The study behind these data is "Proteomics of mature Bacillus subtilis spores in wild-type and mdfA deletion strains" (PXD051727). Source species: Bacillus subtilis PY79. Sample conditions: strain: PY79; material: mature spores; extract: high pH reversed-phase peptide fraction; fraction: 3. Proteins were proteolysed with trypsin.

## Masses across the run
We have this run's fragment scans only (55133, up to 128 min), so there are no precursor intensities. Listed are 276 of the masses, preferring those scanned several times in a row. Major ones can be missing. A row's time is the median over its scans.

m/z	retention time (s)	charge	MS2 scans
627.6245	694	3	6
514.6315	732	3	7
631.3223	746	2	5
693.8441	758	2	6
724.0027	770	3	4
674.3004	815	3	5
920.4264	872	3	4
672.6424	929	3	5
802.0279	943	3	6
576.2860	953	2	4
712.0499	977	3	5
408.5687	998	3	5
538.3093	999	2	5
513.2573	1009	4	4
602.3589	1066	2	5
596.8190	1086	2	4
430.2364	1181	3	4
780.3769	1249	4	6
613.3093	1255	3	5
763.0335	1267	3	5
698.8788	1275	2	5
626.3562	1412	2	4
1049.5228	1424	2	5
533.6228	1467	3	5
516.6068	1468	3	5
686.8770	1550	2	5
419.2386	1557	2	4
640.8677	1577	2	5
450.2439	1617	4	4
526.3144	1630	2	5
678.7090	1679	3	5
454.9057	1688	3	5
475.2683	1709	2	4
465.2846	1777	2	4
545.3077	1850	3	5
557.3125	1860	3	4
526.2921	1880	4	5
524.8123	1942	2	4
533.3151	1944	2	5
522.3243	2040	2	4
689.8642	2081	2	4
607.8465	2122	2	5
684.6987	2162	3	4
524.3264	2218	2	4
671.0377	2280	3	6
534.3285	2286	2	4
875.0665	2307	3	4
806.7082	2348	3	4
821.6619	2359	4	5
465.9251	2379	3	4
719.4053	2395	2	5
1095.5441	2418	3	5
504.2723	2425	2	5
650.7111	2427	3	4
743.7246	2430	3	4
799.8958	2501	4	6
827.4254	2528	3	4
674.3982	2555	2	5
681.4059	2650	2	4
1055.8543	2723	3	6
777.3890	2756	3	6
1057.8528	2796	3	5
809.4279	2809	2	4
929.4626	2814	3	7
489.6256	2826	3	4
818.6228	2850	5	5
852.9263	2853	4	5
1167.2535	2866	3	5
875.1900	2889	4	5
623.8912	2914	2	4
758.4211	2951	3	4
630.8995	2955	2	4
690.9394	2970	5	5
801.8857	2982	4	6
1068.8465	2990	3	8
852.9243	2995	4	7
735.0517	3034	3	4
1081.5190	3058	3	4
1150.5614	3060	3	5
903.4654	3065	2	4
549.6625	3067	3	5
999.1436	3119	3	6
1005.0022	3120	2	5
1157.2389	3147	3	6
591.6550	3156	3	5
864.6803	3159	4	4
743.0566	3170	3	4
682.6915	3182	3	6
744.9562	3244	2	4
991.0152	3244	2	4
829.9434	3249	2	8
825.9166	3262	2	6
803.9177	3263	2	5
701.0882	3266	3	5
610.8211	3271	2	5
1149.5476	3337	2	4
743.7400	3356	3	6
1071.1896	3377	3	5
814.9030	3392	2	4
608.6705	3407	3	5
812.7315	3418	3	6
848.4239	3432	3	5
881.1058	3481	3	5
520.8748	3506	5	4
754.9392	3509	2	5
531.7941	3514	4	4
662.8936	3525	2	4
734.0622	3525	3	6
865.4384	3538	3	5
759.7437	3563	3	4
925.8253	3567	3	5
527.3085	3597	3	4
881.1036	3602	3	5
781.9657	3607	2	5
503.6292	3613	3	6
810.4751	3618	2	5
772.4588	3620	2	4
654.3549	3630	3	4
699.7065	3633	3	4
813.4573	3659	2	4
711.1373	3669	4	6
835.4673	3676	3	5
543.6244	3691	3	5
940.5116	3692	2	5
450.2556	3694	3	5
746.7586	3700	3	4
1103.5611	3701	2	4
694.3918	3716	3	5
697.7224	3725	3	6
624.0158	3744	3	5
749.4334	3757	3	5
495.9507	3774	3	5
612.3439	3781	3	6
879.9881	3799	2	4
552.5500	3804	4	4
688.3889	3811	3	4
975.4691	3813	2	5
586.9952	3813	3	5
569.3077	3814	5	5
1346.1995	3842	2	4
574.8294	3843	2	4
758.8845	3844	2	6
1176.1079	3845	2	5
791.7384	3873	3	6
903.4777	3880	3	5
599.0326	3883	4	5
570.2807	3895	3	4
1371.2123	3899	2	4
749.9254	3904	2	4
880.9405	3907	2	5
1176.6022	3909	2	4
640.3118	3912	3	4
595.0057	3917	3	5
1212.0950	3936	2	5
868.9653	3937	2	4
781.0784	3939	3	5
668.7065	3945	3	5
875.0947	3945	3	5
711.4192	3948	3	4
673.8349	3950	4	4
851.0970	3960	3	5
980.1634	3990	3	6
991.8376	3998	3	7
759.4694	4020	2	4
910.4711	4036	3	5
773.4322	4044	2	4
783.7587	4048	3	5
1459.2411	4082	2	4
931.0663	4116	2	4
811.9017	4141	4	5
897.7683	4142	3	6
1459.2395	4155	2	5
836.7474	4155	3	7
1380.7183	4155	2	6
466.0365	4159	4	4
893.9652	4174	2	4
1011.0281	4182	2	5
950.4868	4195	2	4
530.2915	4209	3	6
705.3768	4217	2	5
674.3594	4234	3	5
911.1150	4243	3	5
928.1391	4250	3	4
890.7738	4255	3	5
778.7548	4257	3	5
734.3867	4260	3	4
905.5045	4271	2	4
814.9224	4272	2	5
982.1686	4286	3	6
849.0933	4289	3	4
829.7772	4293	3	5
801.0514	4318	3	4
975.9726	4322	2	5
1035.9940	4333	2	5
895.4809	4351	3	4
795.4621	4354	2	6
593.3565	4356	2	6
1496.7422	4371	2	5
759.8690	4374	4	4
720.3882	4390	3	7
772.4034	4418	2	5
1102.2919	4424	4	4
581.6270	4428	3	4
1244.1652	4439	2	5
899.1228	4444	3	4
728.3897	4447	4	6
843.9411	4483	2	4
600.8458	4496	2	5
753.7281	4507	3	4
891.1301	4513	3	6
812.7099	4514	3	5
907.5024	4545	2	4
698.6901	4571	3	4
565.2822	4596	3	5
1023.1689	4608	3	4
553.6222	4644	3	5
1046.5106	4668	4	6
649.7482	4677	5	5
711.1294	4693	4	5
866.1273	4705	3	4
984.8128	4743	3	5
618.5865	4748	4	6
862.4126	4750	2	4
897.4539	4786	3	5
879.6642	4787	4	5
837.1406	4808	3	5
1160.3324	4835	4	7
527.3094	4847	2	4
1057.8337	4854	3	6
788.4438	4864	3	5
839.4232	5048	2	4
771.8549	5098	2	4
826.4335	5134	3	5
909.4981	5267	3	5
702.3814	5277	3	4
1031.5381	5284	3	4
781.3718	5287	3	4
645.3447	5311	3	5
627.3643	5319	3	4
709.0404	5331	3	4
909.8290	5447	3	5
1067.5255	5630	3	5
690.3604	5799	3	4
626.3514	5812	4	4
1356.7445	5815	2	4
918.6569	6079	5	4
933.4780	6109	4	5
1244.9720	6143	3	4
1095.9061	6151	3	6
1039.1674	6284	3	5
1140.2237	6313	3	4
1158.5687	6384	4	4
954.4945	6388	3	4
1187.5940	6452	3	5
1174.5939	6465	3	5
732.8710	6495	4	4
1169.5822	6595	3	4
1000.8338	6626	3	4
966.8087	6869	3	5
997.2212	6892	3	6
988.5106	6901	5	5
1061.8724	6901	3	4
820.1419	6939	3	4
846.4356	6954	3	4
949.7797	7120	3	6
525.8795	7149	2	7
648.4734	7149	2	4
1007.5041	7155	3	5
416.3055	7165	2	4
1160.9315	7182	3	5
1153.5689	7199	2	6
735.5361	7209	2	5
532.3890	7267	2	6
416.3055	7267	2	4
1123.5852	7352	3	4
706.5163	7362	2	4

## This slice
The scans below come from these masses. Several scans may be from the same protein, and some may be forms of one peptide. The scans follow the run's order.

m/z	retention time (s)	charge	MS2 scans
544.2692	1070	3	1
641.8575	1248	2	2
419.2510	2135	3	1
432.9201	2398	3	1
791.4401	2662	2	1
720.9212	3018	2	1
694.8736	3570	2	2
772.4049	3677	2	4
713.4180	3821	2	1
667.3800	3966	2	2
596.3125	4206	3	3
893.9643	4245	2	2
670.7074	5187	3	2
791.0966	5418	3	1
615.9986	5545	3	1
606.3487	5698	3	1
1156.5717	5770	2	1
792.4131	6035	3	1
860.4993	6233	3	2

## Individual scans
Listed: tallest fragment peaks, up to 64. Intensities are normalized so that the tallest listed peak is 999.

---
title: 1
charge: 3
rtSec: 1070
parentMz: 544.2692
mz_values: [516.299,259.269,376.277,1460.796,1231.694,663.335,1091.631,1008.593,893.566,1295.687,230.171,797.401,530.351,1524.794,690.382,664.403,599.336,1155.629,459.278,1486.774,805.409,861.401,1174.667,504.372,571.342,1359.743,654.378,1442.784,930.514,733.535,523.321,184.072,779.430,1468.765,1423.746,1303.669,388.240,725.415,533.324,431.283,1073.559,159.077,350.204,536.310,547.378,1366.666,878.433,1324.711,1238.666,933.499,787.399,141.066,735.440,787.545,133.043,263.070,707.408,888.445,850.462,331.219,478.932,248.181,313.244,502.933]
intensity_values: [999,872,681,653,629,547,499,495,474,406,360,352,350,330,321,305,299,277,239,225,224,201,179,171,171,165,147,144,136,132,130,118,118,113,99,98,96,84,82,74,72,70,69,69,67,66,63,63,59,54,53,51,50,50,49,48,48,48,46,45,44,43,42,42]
Annotation: none made
Proposed sequence: no reliable match

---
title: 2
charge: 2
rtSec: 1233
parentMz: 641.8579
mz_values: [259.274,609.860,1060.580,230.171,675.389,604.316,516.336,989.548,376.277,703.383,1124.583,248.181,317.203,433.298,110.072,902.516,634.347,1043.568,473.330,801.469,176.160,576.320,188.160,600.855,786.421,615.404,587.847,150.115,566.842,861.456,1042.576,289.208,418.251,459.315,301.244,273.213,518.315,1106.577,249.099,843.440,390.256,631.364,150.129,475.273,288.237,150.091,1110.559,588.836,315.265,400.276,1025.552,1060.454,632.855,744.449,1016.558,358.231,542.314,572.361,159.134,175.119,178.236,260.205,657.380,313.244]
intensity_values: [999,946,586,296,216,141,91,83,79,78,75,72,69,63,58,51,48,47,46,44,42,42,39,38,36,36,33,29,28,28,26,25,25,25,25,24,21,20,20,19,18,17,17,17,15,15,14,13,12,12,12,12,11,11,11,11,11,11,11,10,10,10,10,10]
Annotation:
| m/z | ion |
|---|---|
| 230.171 | tag ion |
| 289.208 | a1 |
| 317.203 | b1 |
| 376.277 | y1 |
| 390.256 | a2 |
| 418.251 | b2 |
| 433.298 | y2 |
| 475.273 | b3 |
| 516.336 | y3-CH4SO |
| 576.320 | a4 |
| 604.316 | b4 |
| 609.860 | parent-CH4SO(2+) |
| 615.404 | y4-CH4SO |
| 632.855 | parent-H2O(2+) |
| 675.389 | a5 |
| 703.383 | b5 |
| 744.449 | y5-CH4SO |
| 786.421 | b6-CH4SO |
| 801.469 | y6-CH4SO |
| 843.440 | b7-CH4SO |
| 902.516 | y7-CH4SO |
Proposed sequence: [TMT6plex]-STGEVM[Oxidation]GK[TMT6plex]
Estimated confidence: 0.90
Close rivals: -
From: Carbamoyl phosphate synthase pyrimidine-specific large chain (pyrAB, P25994)

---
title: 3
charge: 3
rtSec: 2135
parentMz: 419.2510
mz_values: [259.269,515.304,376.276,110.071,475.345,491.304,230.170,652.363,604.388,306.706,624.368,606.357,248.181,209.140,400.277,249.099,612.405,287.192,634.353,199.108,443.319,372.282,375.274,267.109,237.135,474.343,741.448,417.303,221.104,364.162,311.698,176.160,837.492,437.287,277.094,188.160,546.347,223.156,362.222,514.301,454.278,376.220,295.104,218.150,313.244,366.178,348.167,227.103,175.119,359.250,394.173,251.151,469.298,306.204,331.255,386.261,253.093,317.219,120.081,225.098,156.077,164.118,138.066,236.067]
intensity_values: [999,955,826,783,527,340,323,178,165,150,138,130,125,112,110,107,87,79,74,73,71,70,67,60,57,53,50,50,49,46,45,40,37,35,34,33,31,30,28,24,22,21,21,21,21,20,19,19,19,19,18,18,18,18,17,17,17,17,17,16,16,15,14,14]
Annotation:
| m/z | ion |
|---|---|
| 110.071 | Imm-H |
| 223.156 | int(HL-CO) |
| 225.098 | int(DH-CO) |
| 230.170 | tag ion |
| 251.151 | int(HL) |
| 253.093 | int(DH) |
| 287.192 | b1 |
| 359.250 | y1-NH3 |
| 362.222 | y4-H2O(2+) |
| 366.178 | int(LDH) |
| 372.282 | a2 |
| 376.276 | y1 |
| 400.277 | b2 |
| 491.304 | y2 |
| 515.304 | b3 |
| 604.388 | y3 |
| 624.368 | a4 |
| 634.353 | b4-H2O |
| 652.363 | b4 |
| 741.448 | y4 |
Proposed sequence: [TMT6plex]-GLDHLDK[TMT6plex]
Estimated confidence: 0.99
Close rivals: -
From: UvrABC system protein A (uvrA, O34863)

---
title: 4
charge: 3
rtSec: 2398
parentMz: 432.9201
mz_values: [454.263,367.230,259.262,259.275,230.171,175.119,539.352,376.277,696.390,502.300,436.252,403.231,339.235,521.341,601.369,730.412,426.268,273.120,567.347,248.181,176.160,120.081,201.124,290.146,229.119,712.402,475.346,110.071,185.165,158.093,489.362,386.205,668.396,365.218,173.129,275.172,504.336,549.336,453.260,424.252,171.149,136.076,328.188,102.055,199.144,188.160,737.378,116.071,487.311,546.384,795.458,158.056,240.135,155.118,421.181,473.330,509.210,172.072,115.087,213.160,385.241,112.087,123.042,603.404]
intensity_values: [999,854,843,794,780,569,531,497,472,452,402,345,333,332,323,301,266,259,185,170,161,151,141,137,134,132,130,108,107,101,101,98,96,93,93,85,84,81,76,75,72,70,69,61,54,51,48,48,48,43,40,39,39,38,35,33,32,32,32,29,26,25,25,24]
Annotation:
| m/z | ion |
|---|---|
| 102.055 | Imm-E |
| 110.071 | Imm-H |
| 112.087 | Imm-R-NH3 |
| 158.093 | y1-NH3 |
| 171.149 | int(VV-CO) |
| 173.129 | int(SI-CO) |
| 175.119 | y1 |
| 185.165 | int(VI-CO) |
| 199.144 | int(VV) |
| 201.124 | int(SI) |
| 213.160 | int(VI) |
| 229.119 | int(EV) |
| 230.171 | tag ion |
| 273.120 | y2-NH3 |
| 275.172 | b3-H2O(2+) |
| 290.146 | y2 |
| 328.188 | int(EVV) |
| 339.235 | a1 |
| 367.230 | b1 |
| 386.205 | y3-NH3 |
| 403.231 | y3 |
| 426.268 | a2 |
| 436.252 | b2-H2O |
| 454.263 | b2 |
| 502.300 | y4 |
| 539.352 | a3 |
| 549.336 | b3-H2O |
| 567.347 | b3 |
| 601.369 | y5 |
| 668.396 | a4 |
| 696.390 | b4 |
| 712.402 | y6-H2O |
| 730.412 | y6 |
| 795.458 | b5 |
Proposed sequence: [TMT6plex]-HSIEVVIDR
Estimated confidence: 0.99
Close rivals: -
From: UvrABC system protein A (uvrA, O34863)

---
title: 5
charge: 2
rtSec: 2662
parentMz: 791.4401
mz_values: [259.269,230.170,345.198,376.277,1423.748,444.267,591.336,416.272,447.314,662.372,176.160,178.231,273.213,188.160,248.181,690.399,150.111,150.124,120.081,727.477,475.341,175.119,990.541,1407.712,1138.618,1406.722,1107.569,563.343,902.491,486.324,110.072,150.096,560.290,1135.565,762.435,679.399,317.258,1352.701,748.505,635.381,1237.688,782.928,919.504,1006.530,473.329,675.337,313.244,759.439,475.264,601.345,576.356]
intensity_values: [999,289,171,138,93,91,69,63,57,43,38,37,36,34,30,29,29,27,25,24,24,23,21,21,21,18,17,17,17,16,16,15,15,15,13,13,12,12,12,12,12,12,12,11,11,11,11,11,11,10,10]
Annotation:
| m/z | ion |
|---|---|
| 120.081 | Imm-F |
| 230.170 | tag ion |
| 345.198 | b1 |
| 376.277 | y1 |
| 416.272 | a2 |
| 444.267 | b2 |
| 447.314 | y2 |
| 563.343 | a3 |
| 576.356 | y3 |
| 591.336 | b3 |
| 662.372 | b4 |
| 690.399 | y4 |
| 919.504 | y6 |
| 990.541 | y7 |
Proposed sequence: [TMT6plex]-DVFAQTNEAK[TMT6plex] isolated at M+1
Estimated confidence: 0.99
Close rivals: -
From: UvrABC system protein A (uvrA, O34863)

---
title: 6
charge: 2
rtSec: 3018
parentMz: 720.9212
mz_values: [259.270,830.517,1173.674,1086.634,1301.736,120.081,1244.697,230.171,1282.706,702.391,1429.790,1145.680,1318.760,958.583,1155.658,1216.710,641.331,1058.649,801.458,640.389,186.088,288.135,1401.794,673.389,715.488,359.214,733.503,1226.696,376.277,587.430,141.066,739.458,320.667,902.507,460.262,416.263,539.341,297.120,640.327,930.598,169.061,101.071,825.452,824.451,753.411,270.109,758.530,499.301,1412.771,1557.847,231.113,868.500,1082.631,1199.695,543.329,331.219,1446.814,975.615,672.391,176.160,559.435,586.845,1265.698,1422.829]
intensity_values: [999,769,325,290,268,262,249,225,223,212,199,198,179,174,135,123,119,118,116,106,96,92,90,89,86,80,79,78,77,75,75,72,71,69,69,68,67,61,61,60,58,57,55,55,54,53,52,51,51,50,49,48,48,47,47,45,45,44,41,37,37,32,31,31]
Annotation:
| m/z | ion |
|---|---|
| 230.171 | tag ion |
| 331.219 | a1 |
| 359.214 | b1 |
| 376.277 | y1 |
| 460.262 | b2 |
| 539.341 | y2 |
| 640.389 | y3 |
| 702.391 | b4 |
| 739.458 | y4 |
| 801.458 | b5 |
| 868.500 | y5 |
| 902.507 | b6 |
| 1082.631 | y7 |
Proposed sequence: [TMT6plex]-ETLEVTYK[TMT6plex]
Estimated confidence: 0.90
Close rivals: -
From: UvrABC system protein A (uvrA, O34863)
Likely co-fragmented peptide: [TMT6plex]-GHTDIAFVSGPM[Oxidation]AEPINR, 3+, precursor 719.70. Ions: y4 499.301, b4 640.327, b5 753.411, b6 824.451

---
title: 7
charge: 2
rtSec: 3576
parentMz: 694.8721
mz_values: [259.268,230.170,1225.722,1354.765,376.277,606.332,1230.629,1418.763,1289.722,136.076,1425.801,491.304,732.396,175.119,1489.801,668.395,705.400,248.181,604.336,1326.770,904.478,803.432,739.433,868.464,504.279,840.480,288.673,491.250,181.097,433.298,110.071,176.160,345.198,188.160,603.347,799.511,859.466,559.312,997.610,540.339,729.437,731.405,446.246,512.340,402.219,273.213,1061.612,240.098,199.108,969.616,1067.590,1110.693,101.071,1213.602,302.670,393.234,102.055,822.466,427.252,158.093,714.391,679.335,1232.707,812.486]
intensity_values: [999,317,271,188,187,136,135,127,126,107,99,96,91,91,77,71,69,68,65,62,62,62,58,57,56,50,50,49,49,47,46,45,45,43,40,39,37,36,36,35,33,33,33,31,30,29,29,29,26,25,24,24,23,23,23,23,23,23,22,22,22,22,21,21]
Annotation: none made
Proposed sequence: not identified

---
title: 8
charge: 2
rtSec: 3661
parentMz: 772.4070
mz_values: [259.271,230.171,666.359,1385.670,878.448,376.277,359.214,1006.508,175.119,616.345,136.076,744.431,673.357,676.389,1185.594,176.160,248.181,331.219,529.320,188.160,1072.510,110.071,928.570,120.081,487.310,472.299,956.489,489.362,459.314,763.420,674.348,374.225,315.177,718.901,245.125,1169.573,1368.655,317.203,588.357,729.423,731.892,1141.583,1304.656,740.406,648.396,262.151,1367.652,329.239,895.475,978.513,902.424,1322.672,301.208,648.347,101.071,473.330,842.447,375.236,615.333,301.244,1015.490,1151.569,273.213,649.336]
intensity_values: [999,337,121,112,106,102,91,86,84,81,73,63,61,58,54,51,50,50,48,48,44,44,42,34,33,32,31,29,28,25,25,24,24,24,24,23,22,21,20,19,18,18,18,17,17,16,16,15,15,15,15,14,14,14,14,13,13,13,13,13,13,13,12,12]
Annotation:
| m/z | ion |
|---|---|
| 101.071 | Imm-Q |
| 120.081 | Imm-F |
| 136.076 | Imm-Y |
| 175.119 | y1 |
| 230.171 | tag ion |
| 245.125 | y2-NH3 |
| 262.151 | y2 |
| 331.219 | a1 |
| 359.214 | b1 |
| 375.236 | y3 |
| 472.299 | b2 |
| 529.320 | b3 |
| 648.347 | y5-H2O |
| 648.396 | a4 |
| 649.336 | y5-NH3 |
| 666.359 | y5 |
| 676.389 | b4 |
| 763.420 | b5 |
| 878.448 | b6 |
| 978.513 | a7 |
| 1006.508 | b7 |
| 1015.490 | y8 |
| 1072.510 | y9 |
| 1141.583 | a8 |
| 1151.569 | b8-H2O |
| 1169.573 | b8 |
| 1185.594 | y10 |
Proposed sequence: [TMT6plex]-ELGFSDQYISR
Estimated confidence: 0.90
Close rivals: -
From: Carbamoyl phosphate synthase pyrimidine-specific large chain (pyrAB, P25994)
Likely co-fragmented peptide: [TMT6plex]-SGLEPENVLK[TMT6plex], 2+, precursor 772.46. Ions: b2 374.225, y1 376.277, b3 487.310, y2 489.362, b6 842.447, y6 928.570, b7 956.489

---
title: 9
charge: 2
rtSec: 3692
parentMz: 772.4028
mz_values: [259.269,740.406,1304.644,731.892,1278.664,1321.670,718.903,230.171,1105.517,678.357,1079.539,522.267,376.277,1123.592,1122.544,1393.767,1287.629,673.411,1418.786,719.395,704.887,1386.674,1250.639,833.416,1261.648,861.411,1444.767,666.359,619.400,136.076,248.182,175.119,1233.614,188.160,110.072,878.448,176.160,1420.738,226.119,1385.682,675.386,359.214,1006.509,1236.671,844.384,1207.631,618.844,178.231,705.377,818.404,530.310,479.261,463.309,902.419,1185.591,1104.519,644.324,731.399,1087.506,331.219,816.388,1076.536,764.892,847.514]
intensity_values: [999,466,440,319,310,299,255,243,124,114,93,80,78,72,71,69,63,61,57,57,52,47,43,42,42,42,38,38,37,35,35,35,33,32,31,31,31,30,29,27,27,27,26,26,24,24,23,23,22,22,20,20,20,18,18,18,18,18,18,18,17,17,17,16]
Same precursor as scan 8. The peaks in common include scan 8's b1, b6, b7, y1, y5 and y10.
Annotation:
| m/z | ion |
|---|---|
| 136.076 | Imm-Y |
| 175.119 | y1 |
| 230.171 | tag ion |
| 331.219 | a1 |
| 359.214 | b1 |
| 666.359 | y5 |
| 878.448 | b6 |
| 1006.509 | b7 |
| 1185.591 | y10 |
Proposed sequence: [TMT6plex]-ELGFSDQYISR
Estimated confidence: 0.90
Close rivals: -
From: Carbamoyl phosphate synthase pyrimidine-specific large chain (pyrAB, P25994)

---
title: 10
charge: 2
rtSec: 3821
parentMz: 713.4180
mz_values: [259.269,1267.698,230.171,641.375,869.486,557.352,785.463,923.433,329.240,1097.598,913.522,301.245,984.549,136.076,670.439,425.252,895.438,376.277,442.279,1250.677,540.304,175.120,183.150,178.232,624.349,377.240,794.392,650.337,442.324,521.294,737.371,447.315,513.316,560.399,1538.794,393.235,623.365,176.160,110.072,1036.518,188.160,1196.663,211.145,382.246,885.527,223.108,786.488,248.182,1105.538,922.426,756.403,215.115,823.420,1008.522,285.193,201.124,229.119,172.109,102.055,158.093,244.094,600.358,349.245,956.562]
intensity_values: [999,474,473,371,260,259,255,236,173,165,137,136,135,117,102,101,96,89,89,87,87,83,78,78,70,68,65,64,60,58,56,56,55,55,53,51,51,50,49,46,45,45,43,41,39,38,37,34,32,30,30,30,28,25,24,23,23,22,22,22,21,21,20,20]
Annotation:
| m/z | ion |
|---|---|
| 158.093 | y1-NH3 |
| 175.120 | y1 |
| 215.115 | y2-NH3 |
| 230.171 | tag ion |
| 301.245 | a1 |
| 329.240 | b1 |
| 425.252 | y4-NH3 |
| 442.279 | y4 |
| 442.324 | b2 |
| 513.316 | y5 |
| 557.352 | b3 |
| 624.349 | y6-NH3 |
| 641.375 | y6 |
| 670.439 | b4 |
| 756.403 | y7 |
| 785.463 | b5 |
| 869.486 | y8 |
| 885.527 | a6 |
| 913.522 | b6 |
| 1097.598 | y10 |
Proposed sequence: [TMT6plex]-VIDIDQAPIGR
Estimated confidence: 0.99
Close rivals: -
From: UvrABC system protein A (uvrA, O34863)

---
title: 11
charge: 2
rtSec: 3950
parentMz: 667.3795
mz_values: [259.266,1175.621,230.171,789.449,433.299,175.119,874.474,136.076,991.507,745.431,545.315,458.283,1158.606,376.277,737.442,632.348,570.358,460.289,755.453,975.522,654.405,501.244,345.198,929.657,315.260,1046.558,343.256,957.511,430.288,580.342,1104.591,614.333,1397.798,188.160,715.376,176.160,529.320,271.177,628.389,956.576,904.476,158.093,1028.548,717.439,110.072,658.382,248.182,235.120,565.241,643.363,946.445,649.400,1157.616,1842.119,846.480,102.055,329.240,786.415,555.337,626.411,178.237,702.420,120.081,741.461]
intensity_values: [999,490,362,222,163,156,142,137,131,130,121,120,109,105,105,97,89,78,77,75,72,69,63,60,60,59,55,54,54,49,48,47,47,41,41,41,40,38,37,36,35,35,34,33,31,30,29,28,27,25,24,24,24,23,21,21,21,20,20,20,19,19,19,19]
Annotation:
| m/z | ion |
|---|---|
| 102.055 | Imm-E |
| 158.093 | y1-NH3 |
| 175.119 | y1 |
| 230.171 | tag ion |
| 271.177 | y2-NH3 |
| 315.260 | a1 |
| 343.256 | b1 |
| 430.288 | b2 |
| 460.289 | y4 |
| 545.315 | b3 |
| 614.333 | b4-H2O |
| 632.348 | b4 |
| 658.382 | parent-H2O(2+) |
| 702.420 | y6 |
| 717.439 | a5 |
| 745.431 | b5 |
| 789.449 | y7 |
| 846.480 | a6 |
| 874.474 | b6 |
| 904.476 | y8 |
| 957.511 | b7-H2O |
| 975.522 | b7 |
| 991.507 | y9 |
| 1028.548 | b8-H2O |
| 1046.558 | b8 |
Proposed sequence: [TMT6plex]-LSDSLETALR
Estimated confidence: 0.99
Close rivals: -
From: UvrABC system protein A (uvrA, O34863)
Likely co-fragmented peptide: [TMT6plex]-DIPVTYAC[Carbamidomethyl]ATLGEM[Oxidation]GR, 3+, precursor 667.00. Ions: b2 458.283, b3 555.337, y5 565.241, b4 654.405, b5 755.453

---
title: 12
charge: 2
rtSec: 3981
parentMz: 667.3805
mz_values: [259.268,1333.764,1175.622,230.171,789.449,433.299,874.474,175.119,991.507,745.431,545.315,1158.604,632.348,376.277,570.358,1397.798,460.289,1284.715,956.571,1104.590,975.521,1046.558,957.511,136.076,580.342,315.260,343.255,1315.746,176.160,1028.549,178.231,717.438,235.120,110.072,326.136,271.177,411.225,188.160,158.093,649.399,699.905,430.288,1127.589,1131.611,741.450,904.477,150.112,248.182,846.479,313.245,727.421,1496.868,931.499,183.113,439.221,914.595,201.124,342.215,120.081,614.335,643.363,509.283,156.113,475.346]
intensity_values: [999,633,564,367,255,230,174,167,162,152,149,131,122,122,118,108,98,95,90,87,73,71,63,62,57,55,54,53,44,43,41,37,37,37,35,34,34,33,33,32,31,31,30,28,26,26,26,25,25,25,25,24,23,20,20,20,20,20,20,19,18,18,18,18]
Same precursor as scan 11. Recurring here: scan 11's b6, b7, b8, y1, y4, y7, y8 and y9.
Annotation:
| m/z | ion |
|---|---|
| 158.093 | y1-NH3 |
| 175.119 | y1 |
| 230.171 | tag ion |
| 271.177 | y2-NH3 |
| 315.260 | a1 |
| 342.215 | y3-NH3 |
| 343.255 | b1 |
| 430.288 | b2 |
| 460.289 | y4 |
| 545.315 | b3 |
| 614.335 | b4-H2O |
| 632.348 | b4 |
| 717.438 | a5 |
| 727.421 | b5-H2O |
| 745.431 | b5 |
| 789.449 | y7 |
| 846.479 | a6 |
| 874.474 | b6 |
| 904.477 | y8 |
| 957.511 | b7-H2O |
| 975.521 | b7 |
| 991.507 | y9 |
| 1028.549 | b8-H2O |
| 1046.558 | b8 |
| 1333.764 | parent |
Proposed sequence: [TMT6plex]-LSDSLETALR
Estimated confidence: 0.99
Close rivals: -
From: UvrABC system protein A (uvrA, O34863)

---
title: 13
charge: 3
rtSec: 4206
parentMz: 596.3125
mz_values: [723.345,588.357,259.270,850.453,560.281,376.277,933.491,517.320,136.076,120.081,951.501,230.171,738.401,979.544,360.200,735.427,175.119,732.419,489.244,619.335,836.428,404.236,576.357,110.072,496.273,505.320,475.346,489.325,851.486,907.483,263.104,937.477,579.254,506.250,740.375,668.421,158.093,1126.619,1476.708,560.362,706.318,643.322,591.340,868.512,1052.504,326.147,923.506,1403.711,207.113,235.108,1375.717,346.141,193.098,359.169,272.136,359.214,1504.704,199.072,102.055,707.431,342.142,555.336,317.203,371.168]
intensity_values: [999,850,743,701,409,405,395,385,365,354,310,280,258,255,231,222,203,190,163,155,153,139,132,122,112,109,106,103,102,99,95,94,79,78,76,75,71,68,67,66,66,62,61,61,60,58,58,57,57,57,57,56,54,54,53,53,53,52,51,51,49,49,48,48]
Annotation:
| m/z | ion |
|---|---|
| 102.055 | Imm-E |
| 120.081 | Imm-F |
| 136.076 | Imm-Y |
| 158.093 | y1-NH3 |
| 175.119 | y1 |
| 207.113 | int(YA-CO) |
| 230.171 | tag ion |
| 235.108 | int(YA) |
| 263.104 | int(FD) |
| 317.203 | b1 |
| 360.200 | y3 |
| 404.236 | b2 |
| 489.244 | y4 |
| 489.325 | a3 |
| 517.320 | b3 |
| 560.281 | y5 |
| 560.362 | a4 |
| 588.357 | b4 |
| 706.318 | y6-NH3 |
| 707.431 | a5 |
| 723.345 | y6 |
| 735.427 | b5 |
| 836.428 | y7 |
| 850.453 | b6 |
| 923.506 | a7 |
| 933.491 | b7-H2O |
| 937.477 | y8 |
| 951.501 | b7 |
| 1052.504 | y9 |
Proposed sequence: [TMT6plex]-SSLAFDTIYAEGQR
Estimated confidence: 0.99
Close rivals: -
From: UvrABC system protein A (uvrA, O34863)

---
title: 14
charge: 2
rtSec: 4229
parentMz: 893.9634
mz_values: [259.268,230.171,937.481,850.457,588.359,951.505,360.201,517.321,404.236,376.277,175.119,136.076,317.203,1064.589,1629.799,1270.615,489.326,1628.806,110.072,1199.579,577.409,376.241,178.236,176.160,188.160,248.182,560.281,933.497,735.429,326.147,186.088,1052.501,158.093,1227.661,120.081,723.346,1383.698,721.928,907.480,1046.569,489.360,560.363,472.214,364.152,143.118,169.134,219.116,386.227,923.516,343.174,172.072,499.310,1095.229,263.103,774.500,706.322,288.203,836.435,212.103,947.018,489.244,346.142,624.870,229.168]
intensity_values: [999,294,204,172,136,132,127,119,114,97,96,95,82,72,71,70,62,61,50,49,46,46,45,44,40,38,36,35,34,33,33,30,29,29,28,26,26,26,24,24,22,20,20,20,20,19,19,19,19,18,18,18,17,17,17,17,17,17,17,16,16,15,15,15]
The same neutral mass as scan 13, in a different charge state and at about the same time. The peaks in common include that scan's y1, y3, y4, y5, y6, y7, y8 and y9.
Annotation:
| m/z | ion |
|---|---|
| 120.081 | Imm-F |
| 136.076 | Imm-Y |
| 158.093 | y1-NH3 |
| 175.119 | y1 |
| 186.088 | int(GQ) |
| 219.116 | int(AF) |
| 230.171 | tag ion |
| 263.103 | int(FD) |
| 317.203 | b1 |
| 343.174 | y3-NH3 |
| 346.142 | int(FDT-H2O) |
| 360.201 | y3 |
| 364.152 | int(FDT) |
| 376.241 | a2 |
| 386.227 | b2-H2O |
| 404.236 | b2 |
| 472.214 | y4-NH3 |
| 489.244 | y4 |
| 489.326 | a3 |
| 499.310 | b3-H2O |
| 517.321 | b3 |
| 560.281 | y5 |
| 560.363 | a4 |
| 588.359 | b4 |
| 706.322 | y6-NH3 |
| 723.346 | y6 |
| 735.429 | b5 |
| 836.435 | y7 |
| 850.457 | b6 |
| 933.497 | b7-H2O |
| 937.481 | y8 |
| 951.505 | b7 |
| 1046.569 | b8-H2O |
| 1052.501 | y9 |
| 1064.589 | b8 |
| 1199.579 | y10 |
| 1227.661 | b9 |
| 1270.615 | y11 |
| 1383.698 | y12 |
Proposed sequence: [TMT6plex]-SSLAFDTIYAEGQR
Estimated confidence: 0.99
Close rivals: -
From: UvrABC system protein A (uvrA, O34863)

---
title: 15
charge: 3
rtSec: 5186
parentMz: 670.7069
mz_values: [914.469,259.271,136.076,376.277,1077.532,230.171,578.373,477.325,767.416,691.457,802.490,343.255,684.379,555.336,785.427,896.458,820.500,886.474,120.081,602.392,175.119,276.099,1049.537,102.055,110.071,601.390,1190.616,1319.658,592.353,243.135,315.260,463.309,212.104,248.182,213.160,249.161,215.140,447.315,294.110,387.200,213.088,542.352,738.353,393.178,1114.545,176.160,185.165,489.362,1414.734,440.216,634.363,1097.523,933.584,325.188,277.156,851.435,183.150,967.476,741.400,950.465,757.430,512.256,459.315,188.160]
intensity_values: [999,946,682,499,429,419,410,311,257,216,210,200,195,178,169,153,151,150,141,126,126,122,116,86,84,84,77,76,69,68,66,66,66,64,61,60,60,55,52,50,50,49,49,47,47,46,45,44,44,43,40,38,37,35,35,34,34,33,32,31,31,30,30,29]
Annotation:
| m/z | ion |
|---|---|
| 102.055 | Imm-E |
| 136.076 | Imm-Y |
| 213.088 | int(PD) |
| 215.140 | int(LT) |
| 230.171 | tag ion |
| 243.135 | int(LE) |
| 249.161 | int(YL-CO) |
| 277.156 | int(YL) |
| 315.260 | a1 |
| 343.255 | b1 |
| 376.277 | y1 |
| 459.315 | y2-H2O |
| 477.325 | y2 |
| 555.336 | b3 |
| 578.373 | y3 |
| 684.379 | b4 |
| 691.457 | y4 |
| 757.430 | a5 |
| 767.416 | b5-H2O |
| 785.427 | b5 |
| 802.490 | y5-H2O |
| 820.500 | y5 |
| 886.474 | a6 |
| 896.458 | b6-H2O |
| 914.469 | b6 |
| 933.584 | y6 |
| 1049.537 | a7 |
| 1077.532 | b7 |
| 1190.616 | b8 |
| 1319.658 | b9 |
| 1414.734 | b10-H2O |
Proposed sequence: [TMT6plex]-LPDETEYLELTTK[TMT6plex]
Estimated confidence: 0.99
Close rivals: -
From: Methylthioribose-1-phosphate isomerase (mtnA, O31662)

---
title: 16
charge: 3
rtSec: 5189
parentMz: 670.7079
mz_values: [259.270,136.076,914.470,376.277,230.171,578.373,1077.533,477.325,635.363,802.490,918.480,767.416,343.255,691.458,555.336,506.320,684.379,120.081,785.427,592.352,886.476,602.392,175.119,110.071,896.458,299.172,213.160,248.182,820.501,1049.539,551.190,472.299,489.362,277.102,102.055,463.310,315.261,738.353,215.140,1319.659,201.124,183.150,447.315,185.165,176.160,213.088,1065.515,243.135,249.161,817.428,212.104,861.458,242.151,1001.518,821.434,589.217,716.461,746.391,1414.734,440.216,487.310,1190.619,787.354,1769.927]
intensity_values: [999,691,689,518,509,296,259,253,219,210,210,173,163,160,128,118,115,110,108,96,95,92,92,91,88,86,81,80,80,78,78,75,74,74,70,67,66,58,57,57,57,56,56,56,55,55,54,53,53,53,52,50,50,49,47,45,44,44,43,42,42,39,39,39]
The same precursor as scan 15 and at about the same time. The peaks in common include that scan's b7, b8, b9, y1, y2, y3, y4 and y5.
Annotation:
| m/z | ion |
|---|---|
| 102.055 | Imm-E |
| 136.076 | Imm-Y |
| 213.088 | int(PD) |
| 215.140 | int(LT) |
| 230.171 | tag ion |
| 243.135 | int(LE) |
| 315.261 | a1 |
| 343.255 | b1 |
| 376.277 | y1 |
| 477.325 | y2 |
| 555.336 | b3 |
| 578.373 | y3 |
| 684.379 | b4 |
| 691.458 | y4 |
| 767.416 | b5-H2O |
| 785.427 | b5 |
| 802.490 | y5-H2O |
| 820.501 | y5 |
| 886.476 | a6 |
| 896.458 | b6-H2O |
| 914.470 | b6 |
| 1049.539 | a7 |
| 1077.533 | b7 |
| 1190.619 | b8 |
| 1319.659 | b9 |
| 1414.734 | b10-H2O |
Proposed sequence: [TMT6plex]-LPDETEYLELTTK[TMT6plex]
Estimated confidence: 0.99
Close rivals: -
From: Methylthioribose-1-phosphate isomerase (mtnA, O31662)

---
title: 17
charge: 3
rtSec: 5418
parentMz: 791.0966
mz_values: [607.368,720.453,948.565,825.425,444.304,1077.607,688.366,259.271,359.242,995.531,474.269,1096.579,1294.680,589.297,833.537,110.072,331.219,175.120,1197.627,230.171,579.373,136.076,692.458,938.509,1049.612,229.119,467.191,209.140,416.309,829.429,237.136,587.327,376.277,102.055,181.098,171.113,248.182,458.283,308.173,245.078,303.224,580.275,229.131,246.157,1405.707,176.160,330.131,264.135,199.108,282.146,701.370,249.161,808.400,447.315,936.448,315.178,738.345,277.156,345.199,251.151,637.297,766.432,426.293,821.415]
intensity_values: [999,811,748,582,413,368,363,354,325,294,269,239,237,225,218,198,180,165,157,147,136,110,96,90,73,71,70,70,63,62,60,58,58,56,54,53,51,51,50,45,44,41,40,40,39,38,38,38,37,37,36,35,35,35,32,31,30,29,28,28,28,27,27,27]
Annotation:
| m/z | ion |
|---|---|
| 102.055 | Imm-E |
| 110.072 | Imm-H |
| 136.076 | Imm-Y |
| 171.113 | int(GL) |
| 175.120 | y1 |
| 181.098 | int(PT-H2O) |
| 199.108 | int(PT) |
| 209.140 | int(HV-CO) |
| 229.119 | int(LD) |
| 229.131 | y2-NH3 |
| 230.171 | tag ion |
| 237.136 | int(HV) |
| 245.078 | int(DE) |
| 246.157 | y2 |
| 249.161 | int(LY-CO) |
| 251.151 | int(LH) |
| 277.156 | int(LY) |
| 303.224 | a1 |
| 308.173 | int(GLH) |
| 330.131 | int(VDD) |
| 331.219 | b1 |
| 359.242 | y3 |
| 416.309 | a2 |
| 426.293 | b2-H2O |
| 444.304 | b2 |
| 467.191 | int(HVDD) |
| 474.269 | y4 |
| 579.373 | a3 |
| 589.297 | y5 |
| 607.368 | b3 |
| 688.366 | y6 |
| 692.458 | a4 |
| 720.453 | b4 |
| 808.400 | y7-NH3 |
| 825.425 | y7 |
| 833.537 | b5 |
| 938.509 | y8 |
| 948.565 | b6 |
| 995.531 | y9 |
| 1049.612 | a7 |
| 1077.607 | b7 |
| 1096.579 | y10 |
| 1197.627 | y11 |
| 1294.680 | y12 |
| 1405.707 | y13-H2O |
Proposed sequence: [TMT6plex]-TLYILDEPTTGLHVDDIAR
Estimated confidence: 0.99
Close rivals: -
From: UvrABC system protein A (uvrA, O34863)

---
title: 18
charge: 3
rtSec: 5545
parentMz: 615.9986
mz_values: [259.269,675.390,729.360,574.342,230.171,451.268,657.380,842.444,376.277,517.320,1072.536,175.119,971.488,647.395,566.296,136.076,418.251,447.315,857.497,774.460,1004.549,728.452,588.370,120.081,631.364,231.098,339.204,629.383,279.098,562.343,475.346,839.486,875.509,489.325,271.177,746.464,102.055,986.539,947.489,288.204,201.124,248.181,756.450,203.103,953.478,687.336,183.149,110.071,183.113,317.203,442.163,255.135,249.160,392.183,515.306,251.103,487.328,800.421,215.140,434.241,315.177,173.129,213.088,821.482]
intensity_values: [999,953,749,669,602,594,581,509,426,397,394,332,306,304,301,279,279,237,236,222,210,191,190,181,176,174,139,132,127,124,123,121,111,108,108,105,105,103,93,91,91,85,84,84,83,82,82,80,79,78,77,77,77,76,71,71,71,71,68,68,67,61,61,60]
Annotation:
| m/z | ion |
|---|---|
| 102.055 | Imm-E |
| 136.076 | Imm-Y |
| 173.129 | int(TV-CO) |
| 175.119 | y1 |
| 183.113 | int(TV-H2O) |
| 201.124 | int(TV) |
| 203.103 | int(TE-CO) |
| 213.088 | int(TE-H2O) |
| 230.171 | tag ion |
| 231.098 | int(TE) |
| 251.103 | int(YD-CO) |
| 271.177 | y2-NH3 |
| 279.098 | int(YD) |
| 288.204 | y2 |
| 317.203 | b1 |
| 392.183 | int(IYD) |
| 418.251 | b2 |
| 434.241 | y3-NH3 |
| 442.163 | int(YDY) |
| 451.268 | y3 |
| 489.325 | a3 |
| 517.320 | b3 |
| 566.296 | y4 |
| 574.342 | b4 |
| 647.395 | a5 |
| 657.380 | b5-H2O |
| 675.390 | b5 |
| 729.360 | y5 |
| 746.464 | a6 |
| 756.450 | b6-H2O |
| 774.460 | b6 |
| 842.444 | y6 |
| 857.497 | b7-H2O |
| 875.509 | b7 |
| 953.478 | y7-H2O |
| 971.488 | y7 |
| 986.539 | b8-H2O |
| 1004.549 | b8 |
| 1072.536 | y8 |
Proposed sequence: [TMT6plex]-STVGTVTEIYDYLR
Estimated confidence: 0.99
Close rivals: -
From: UvrABC system protein A (uvrA, O34863)

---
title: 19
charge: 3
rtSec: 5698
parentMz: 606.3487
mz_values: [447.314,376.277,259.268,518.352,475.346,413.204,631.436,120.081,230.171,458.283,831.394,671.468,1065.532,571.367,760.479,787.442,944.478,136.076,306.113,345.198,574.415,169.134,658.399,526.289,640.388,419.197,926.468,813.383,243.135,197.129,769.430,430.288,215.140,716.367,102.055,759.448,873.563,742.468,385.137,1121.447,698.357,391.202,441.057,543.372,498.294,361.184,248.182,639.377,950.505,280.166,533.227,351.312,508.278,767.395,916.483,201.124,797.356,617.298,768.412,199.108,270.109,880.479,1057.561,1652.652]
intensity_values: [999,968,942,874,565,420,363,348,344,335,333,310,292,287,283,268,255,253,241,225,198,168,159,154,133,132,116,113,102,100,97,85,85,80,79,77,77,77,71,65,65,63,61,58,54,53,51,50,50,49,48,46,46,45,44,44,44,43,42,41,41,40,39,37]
Annotation:
| m/z | ion |
|---|---|
| 102.055 | Imm-E |
| 199.108 | int(PT) |
| 201.124 | int(TV) |
| 215.140 | int(IE-CO) |
| 230.171 | tag ion |
| 243.135 | int(IE) |
| 306.113 | b3 |
| 376.277 | y1 |
| 391.202 | a4 |
| 413.204 | int(PTVD) |
| 419.197 | b4 |
| 430.288 | y2-NH3 |
| 447.314 | y2 |
| 518.352 | y3 |
| 526.289 | int(PTVDI) |
| 617.298 | b6 |
| 631.436 | y4 |
| 639.377 | int(PTVDII) |
| 698.357 | b7-H2O |
| 716.367 | b7 |
| 742.468 | y5-H2O |
| 760.479 | y5 |
| 767.395 | b8-CH4SO |
| 813.383 | b8-H2O |
| 831.394 | b8 |
| 873.563 | y6 |
| 880.479 | b9-CH4SO |
| 916.483 | a9 |
| 926.468 | b9-H2O |
| 944.478 | b9 |
| 1057.561 | b10 |
Proposed sequence: TGM[Oxidation]LPTVDIIELAAK[TMT6plex]
Estimated confidence: 0.99
Close rivals: -
From: Pyridoxine kinase (pdxK, P39610)

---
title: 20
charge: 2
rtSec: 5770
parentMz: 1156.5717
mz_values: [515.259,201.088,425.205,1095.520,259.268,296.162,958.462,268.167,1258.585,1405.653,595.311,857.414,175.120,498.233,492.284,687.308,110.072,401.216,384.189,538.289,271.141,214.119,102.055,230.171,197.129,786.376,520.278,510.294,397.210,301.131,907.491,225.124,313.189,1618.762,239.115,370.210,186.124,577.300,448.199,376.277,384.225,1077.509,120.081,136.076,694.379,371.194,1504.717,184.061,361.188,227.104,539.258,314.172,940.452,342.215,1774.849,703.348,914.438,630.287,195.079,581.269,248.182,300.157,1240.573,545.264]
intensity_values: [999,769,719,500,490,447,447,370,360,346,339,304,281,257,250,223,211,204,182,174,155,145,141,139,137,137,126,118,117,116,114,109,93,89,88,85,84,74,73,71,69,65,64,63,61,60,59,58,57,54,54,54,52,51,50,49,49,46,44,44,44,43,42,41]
Annotation: none made
Proposed sequence: unidentified

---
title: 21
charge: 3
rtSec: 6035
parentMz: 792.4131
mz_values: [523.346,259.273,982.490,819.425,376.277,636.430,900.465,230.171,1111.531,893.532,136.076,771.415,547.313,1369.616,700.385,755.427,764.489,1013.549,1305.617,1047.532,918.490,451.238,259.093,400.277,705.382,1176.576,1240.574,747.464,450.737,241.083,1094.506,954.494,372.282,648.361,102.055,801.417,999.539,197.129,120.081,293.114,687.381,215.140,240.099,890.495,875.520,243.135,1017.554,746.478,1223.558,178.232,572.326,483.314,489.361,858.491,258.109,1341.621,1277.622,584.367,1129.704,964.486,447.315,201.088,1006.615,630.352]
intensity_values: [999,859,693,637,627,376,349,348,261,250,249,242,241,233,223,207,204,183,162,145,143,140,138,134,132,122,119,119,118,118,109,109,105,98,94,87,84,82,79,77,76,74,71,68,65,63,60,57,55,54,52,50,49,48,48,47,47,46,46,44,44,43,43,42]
Annotation:
| m/z | ion |
|---|---|
| 102.055 | Imm-E |
| 120.081 | Imm-F |
| 136.076 | Imm-Y |
| 215.140 | int(EI-CO) |
| 230.171 | tag ion |
| 240.099 | int(EQ-H2O) |
| 241.083 | int(EE-H2O) |
| 243.135 | int(EI) |
| 258.109 | int(EQ) |
| 259.093 | int(EE) |
| 293.114 | int(YE) |
| 372.282 | a2 |
| 376.277 | y1 |
| 400.277 | b2 |
| 483.314 | b3-CH4SO |
| 523.346 | y2 |
| 547.313 | b3 |
| 630.352 | b4-H2O |
| 636.430 | y3 |
| 648.361 | b4 |
| 705.382 | b5 |
| 746.478 | y4-H2O |
| 747.464 | y4-NH3 |
| 755.427 | b6-CH4SO |
| 764.489 | y4 |
| 801.417 | b6-H2O |
| 819.425 | b6 |
| 875.520 | y5-H2O |
| 893.532 | y5 |
| 918.490 | b7-CH4SO |
| 954.494 | a7 |
| 964.486 | b7-H2O |
| 982.490 | b7 |
| 1006.615 | y6 |
| 1047.532 | b8-CH4SO |
| 1094.506 | b8-NH3 |
| 1111.531 | b8 |
| 1176.576 | b9-CH4SO |
| 1223.558 | b9-NH3 |
| 1240.574 | b9 |
| 1305.617 | b10-CH4SO |
| 1341.621 | a10 |
| 1369.616 | b10 |
Proposed sequence: [TMT6plex]-GIM[Oxidation]TGNYEEEIEQLFK[TMT6plex]
Estimated confidence: 0.99
Close rivals: -
From: Methylthioribose-1-phosphate isomerase (mtnA, O31662)

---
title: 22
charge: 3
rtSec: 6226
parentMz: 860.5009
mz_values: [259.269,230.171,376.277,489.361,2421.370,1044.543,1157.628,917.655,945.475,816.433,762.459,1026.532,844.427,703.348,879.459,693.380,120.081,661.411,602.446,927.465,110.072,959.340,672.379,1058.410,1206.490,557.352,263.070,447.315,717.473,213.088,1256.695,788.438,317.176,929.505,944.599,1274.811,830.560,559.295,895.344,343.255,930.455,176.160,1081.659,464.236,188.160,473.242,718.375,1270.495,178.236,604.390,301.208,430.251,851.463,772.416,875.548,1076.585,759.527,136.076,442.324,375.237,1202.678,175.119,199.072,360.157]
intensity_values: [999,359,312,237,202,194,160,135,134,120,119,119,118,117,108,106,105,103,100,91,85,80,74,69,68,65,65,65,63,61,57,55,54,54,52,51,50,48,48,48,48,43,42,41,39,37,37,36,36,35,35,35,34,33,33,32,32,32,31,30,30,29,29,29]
Annotation:
| m/z | ion |
|---|---|
| 110.072 | Imm-H |
| 230.171 | tag ion |
| 343.255 | b1 |
| 376.277 | y1 |
| 442.324 | b2 |
| 489.361 | y2 |
| 557.352 | b3 |
| 602.446 | y3 |
| 672.379 | b4 |
| 717.473 | y4 |
| 816.433 | a6 |
| 830.560 | y5 |
| 844.427 | b6 |
| 927.465 | b7-H2O |
| 944.599 | y6 |
| 945.475 | b7 |
| 1026.532 | b8-H2O |
| 1044.543 | b8 |
| 1081.659 | y7 |
| 1157.628 | b9 |
| 1256.695 | b10 |
Proposed sequence: [TMT6plex]-LVDN[Deamidated]GDTVLVIEHNLDIIK[TMT6plex]
Estimated confidence: 0.99
Close rivals: -
From: UvrABC system protein A (uvrA, O34863)

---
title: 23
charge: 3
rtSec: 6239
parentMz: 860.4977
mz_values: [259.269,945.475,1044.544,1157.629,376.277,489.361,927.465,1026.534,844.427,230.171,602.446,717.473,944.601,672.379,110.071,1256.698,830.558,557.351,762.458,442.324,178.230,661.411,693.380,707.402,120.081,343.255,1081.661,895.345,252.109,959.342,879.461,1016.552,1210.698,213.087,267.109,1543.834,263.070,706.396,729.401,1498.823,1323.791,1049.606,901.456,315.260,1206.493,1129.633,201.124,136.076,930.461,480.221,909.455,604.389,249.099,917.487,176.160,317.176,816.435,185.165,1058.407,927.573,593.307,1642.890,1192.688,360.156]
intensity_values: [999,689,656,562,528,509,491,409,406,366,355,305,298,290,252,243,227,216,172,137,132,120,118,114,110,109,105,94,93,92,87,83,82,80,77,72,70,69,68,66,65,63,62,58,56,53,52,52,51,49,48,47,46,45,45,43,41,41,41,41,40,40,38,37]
The same precursor as scan 22 and at about the same time. Shared peaks include that scan's b10, y1, y2, y3, y4, y5, y6 and y7.
Annotation:
| m/z | ion |
|---|---|
| 110.071 | Imm-H |
| 201.124 | int(TV) |
| 230.171 | tag ion |
| 249.099 | int(EH-H2O) |
| 252.109 | int(HN) |
| 267.109 | int(EH) |
| 315.260 | a1 |
| 343.255 | b1 |
| 376.277 | y1 |
| 442.324 | b2 |
| 480.221 | int(HNLD) |
| 489.361 | y2 |
| 557.351 | b3 |
| 602.446 | y3 |
| 672.379 | b4 |
| 717.473 | y4 |
| 729.401 | b5 |
| 816.435 | a6 |
| 830.558 | y5 |
| 844.427 | b6 |
| 917.487 | a7 |
| 927.465 | b7-H2O |
| 927.573 | y6-NH3 |
| 944.601 | y6 |
| 945.475 | b7 |
| 1016.552 | a8 |
| 1026.534 | b8-H2O |
| 1044.544 | b8 |
| 1081.661 | y7 |
| 1129.633 | a9 |
| 1157.629 | b9 |
| 1192.688 | y8-H2O |
| 1210.698 | y8 |
| 1256.698 | b10 |
| 1323.791 | y9 |
| 1498.823 | b12 |
Proposed sequence: [TMT6plex]-LVDN[Deamidated]GDTVLVIEHNLDIIK[TMT6plex]
Estimated confidence: 0.99
Close rivals: -
From: UvrABC system protein A (uvrA, O34863)

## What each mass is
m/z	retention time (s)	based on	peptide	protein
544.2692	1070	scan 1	unlabelled	-
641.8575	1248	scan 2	[TMT6plex]-STGEVM[Oxidation]GK[TMT6plex]	pyrAB
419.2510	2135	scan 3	[TMT6plex]-GLDHLDK[TMT6plex]	uvrA
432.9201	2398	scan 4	[TMT6plex]-HSIEVVIDR	uvrA
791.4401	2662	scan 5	[TMT6plex]-DVFAQTNEAK[TMT6plex] isolated at M+1	uvrA
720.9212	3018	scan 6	[TMT6plex]-ETLEVTYK[TMT6plex]	uvrA
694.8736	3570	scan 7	unlabelled	-
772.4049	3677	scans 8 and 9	[TMT6plex]-ELGFSDQYISR	pyrAB
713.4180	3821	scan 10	[TMT6plex]-VIDIDQAPIGR	uvrA
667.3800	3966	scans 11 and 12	[TMT6plex]-LSDSLETALR	uvrA
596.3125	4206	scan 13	[TMT6plex]-SSLAFDTIYAEGQR	uvrA
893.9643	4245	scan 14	[TMT6plex]-SSLAFDTIYAEGQR	uvrA
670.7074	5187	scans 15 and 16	[TMT6plex]-LPDETEYLELTTK[TMT6plex]	mtnA
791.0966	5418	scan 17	[TMT6plex]-TLYILDEPTTGLHVDDIAR	uvrA
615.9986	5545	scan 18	[TMT6plex]-STVGTVTEIYDYLR	uvrA
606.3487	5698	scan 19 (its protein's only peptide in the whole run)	TGM[Oxidation]LPTVDIIELAAK[TMT6plex]	pdxK (rests on one peptide)
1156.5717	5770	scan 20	unlabelled	-
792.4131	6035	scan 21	[TMT6plex]-GIM[Oxidation]TGNYEEEIEQLFK[TMT6plex]	mtnA
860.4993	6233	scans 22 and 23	[TMT6plex]-LVDN[Deamidated]GDTVLVIEHNLDIIK[TMT6plex]	uvrA

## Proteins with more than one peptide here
- Scans 2, 8 and 9: 2 peptides of Carbamoyl phosphate synthase pyrimidine-specific large chain (pyrAB, P25994). These scans cover residues 487-497 and 906-913 of its 1071 residues.
- Scans 3, 4, 5, 6, 10, 11, 12, 13, 14, 17, 18, 22 and 23: 10 peptides of UvrABC system protein A (uvrA, O34863). These scans cover residues 40-53, 98-111, 200-208, 219-228, 676-693, 711-720, 772-779, 850-868 and 876-894 of its 957 residues.
- Scans 15, 16 and 21: 2 peptides of Methylthioribose-1-phosphate isomerase (mtnA, O31662). These scans cover residues 26-38 and 333-348 of its 353 residues.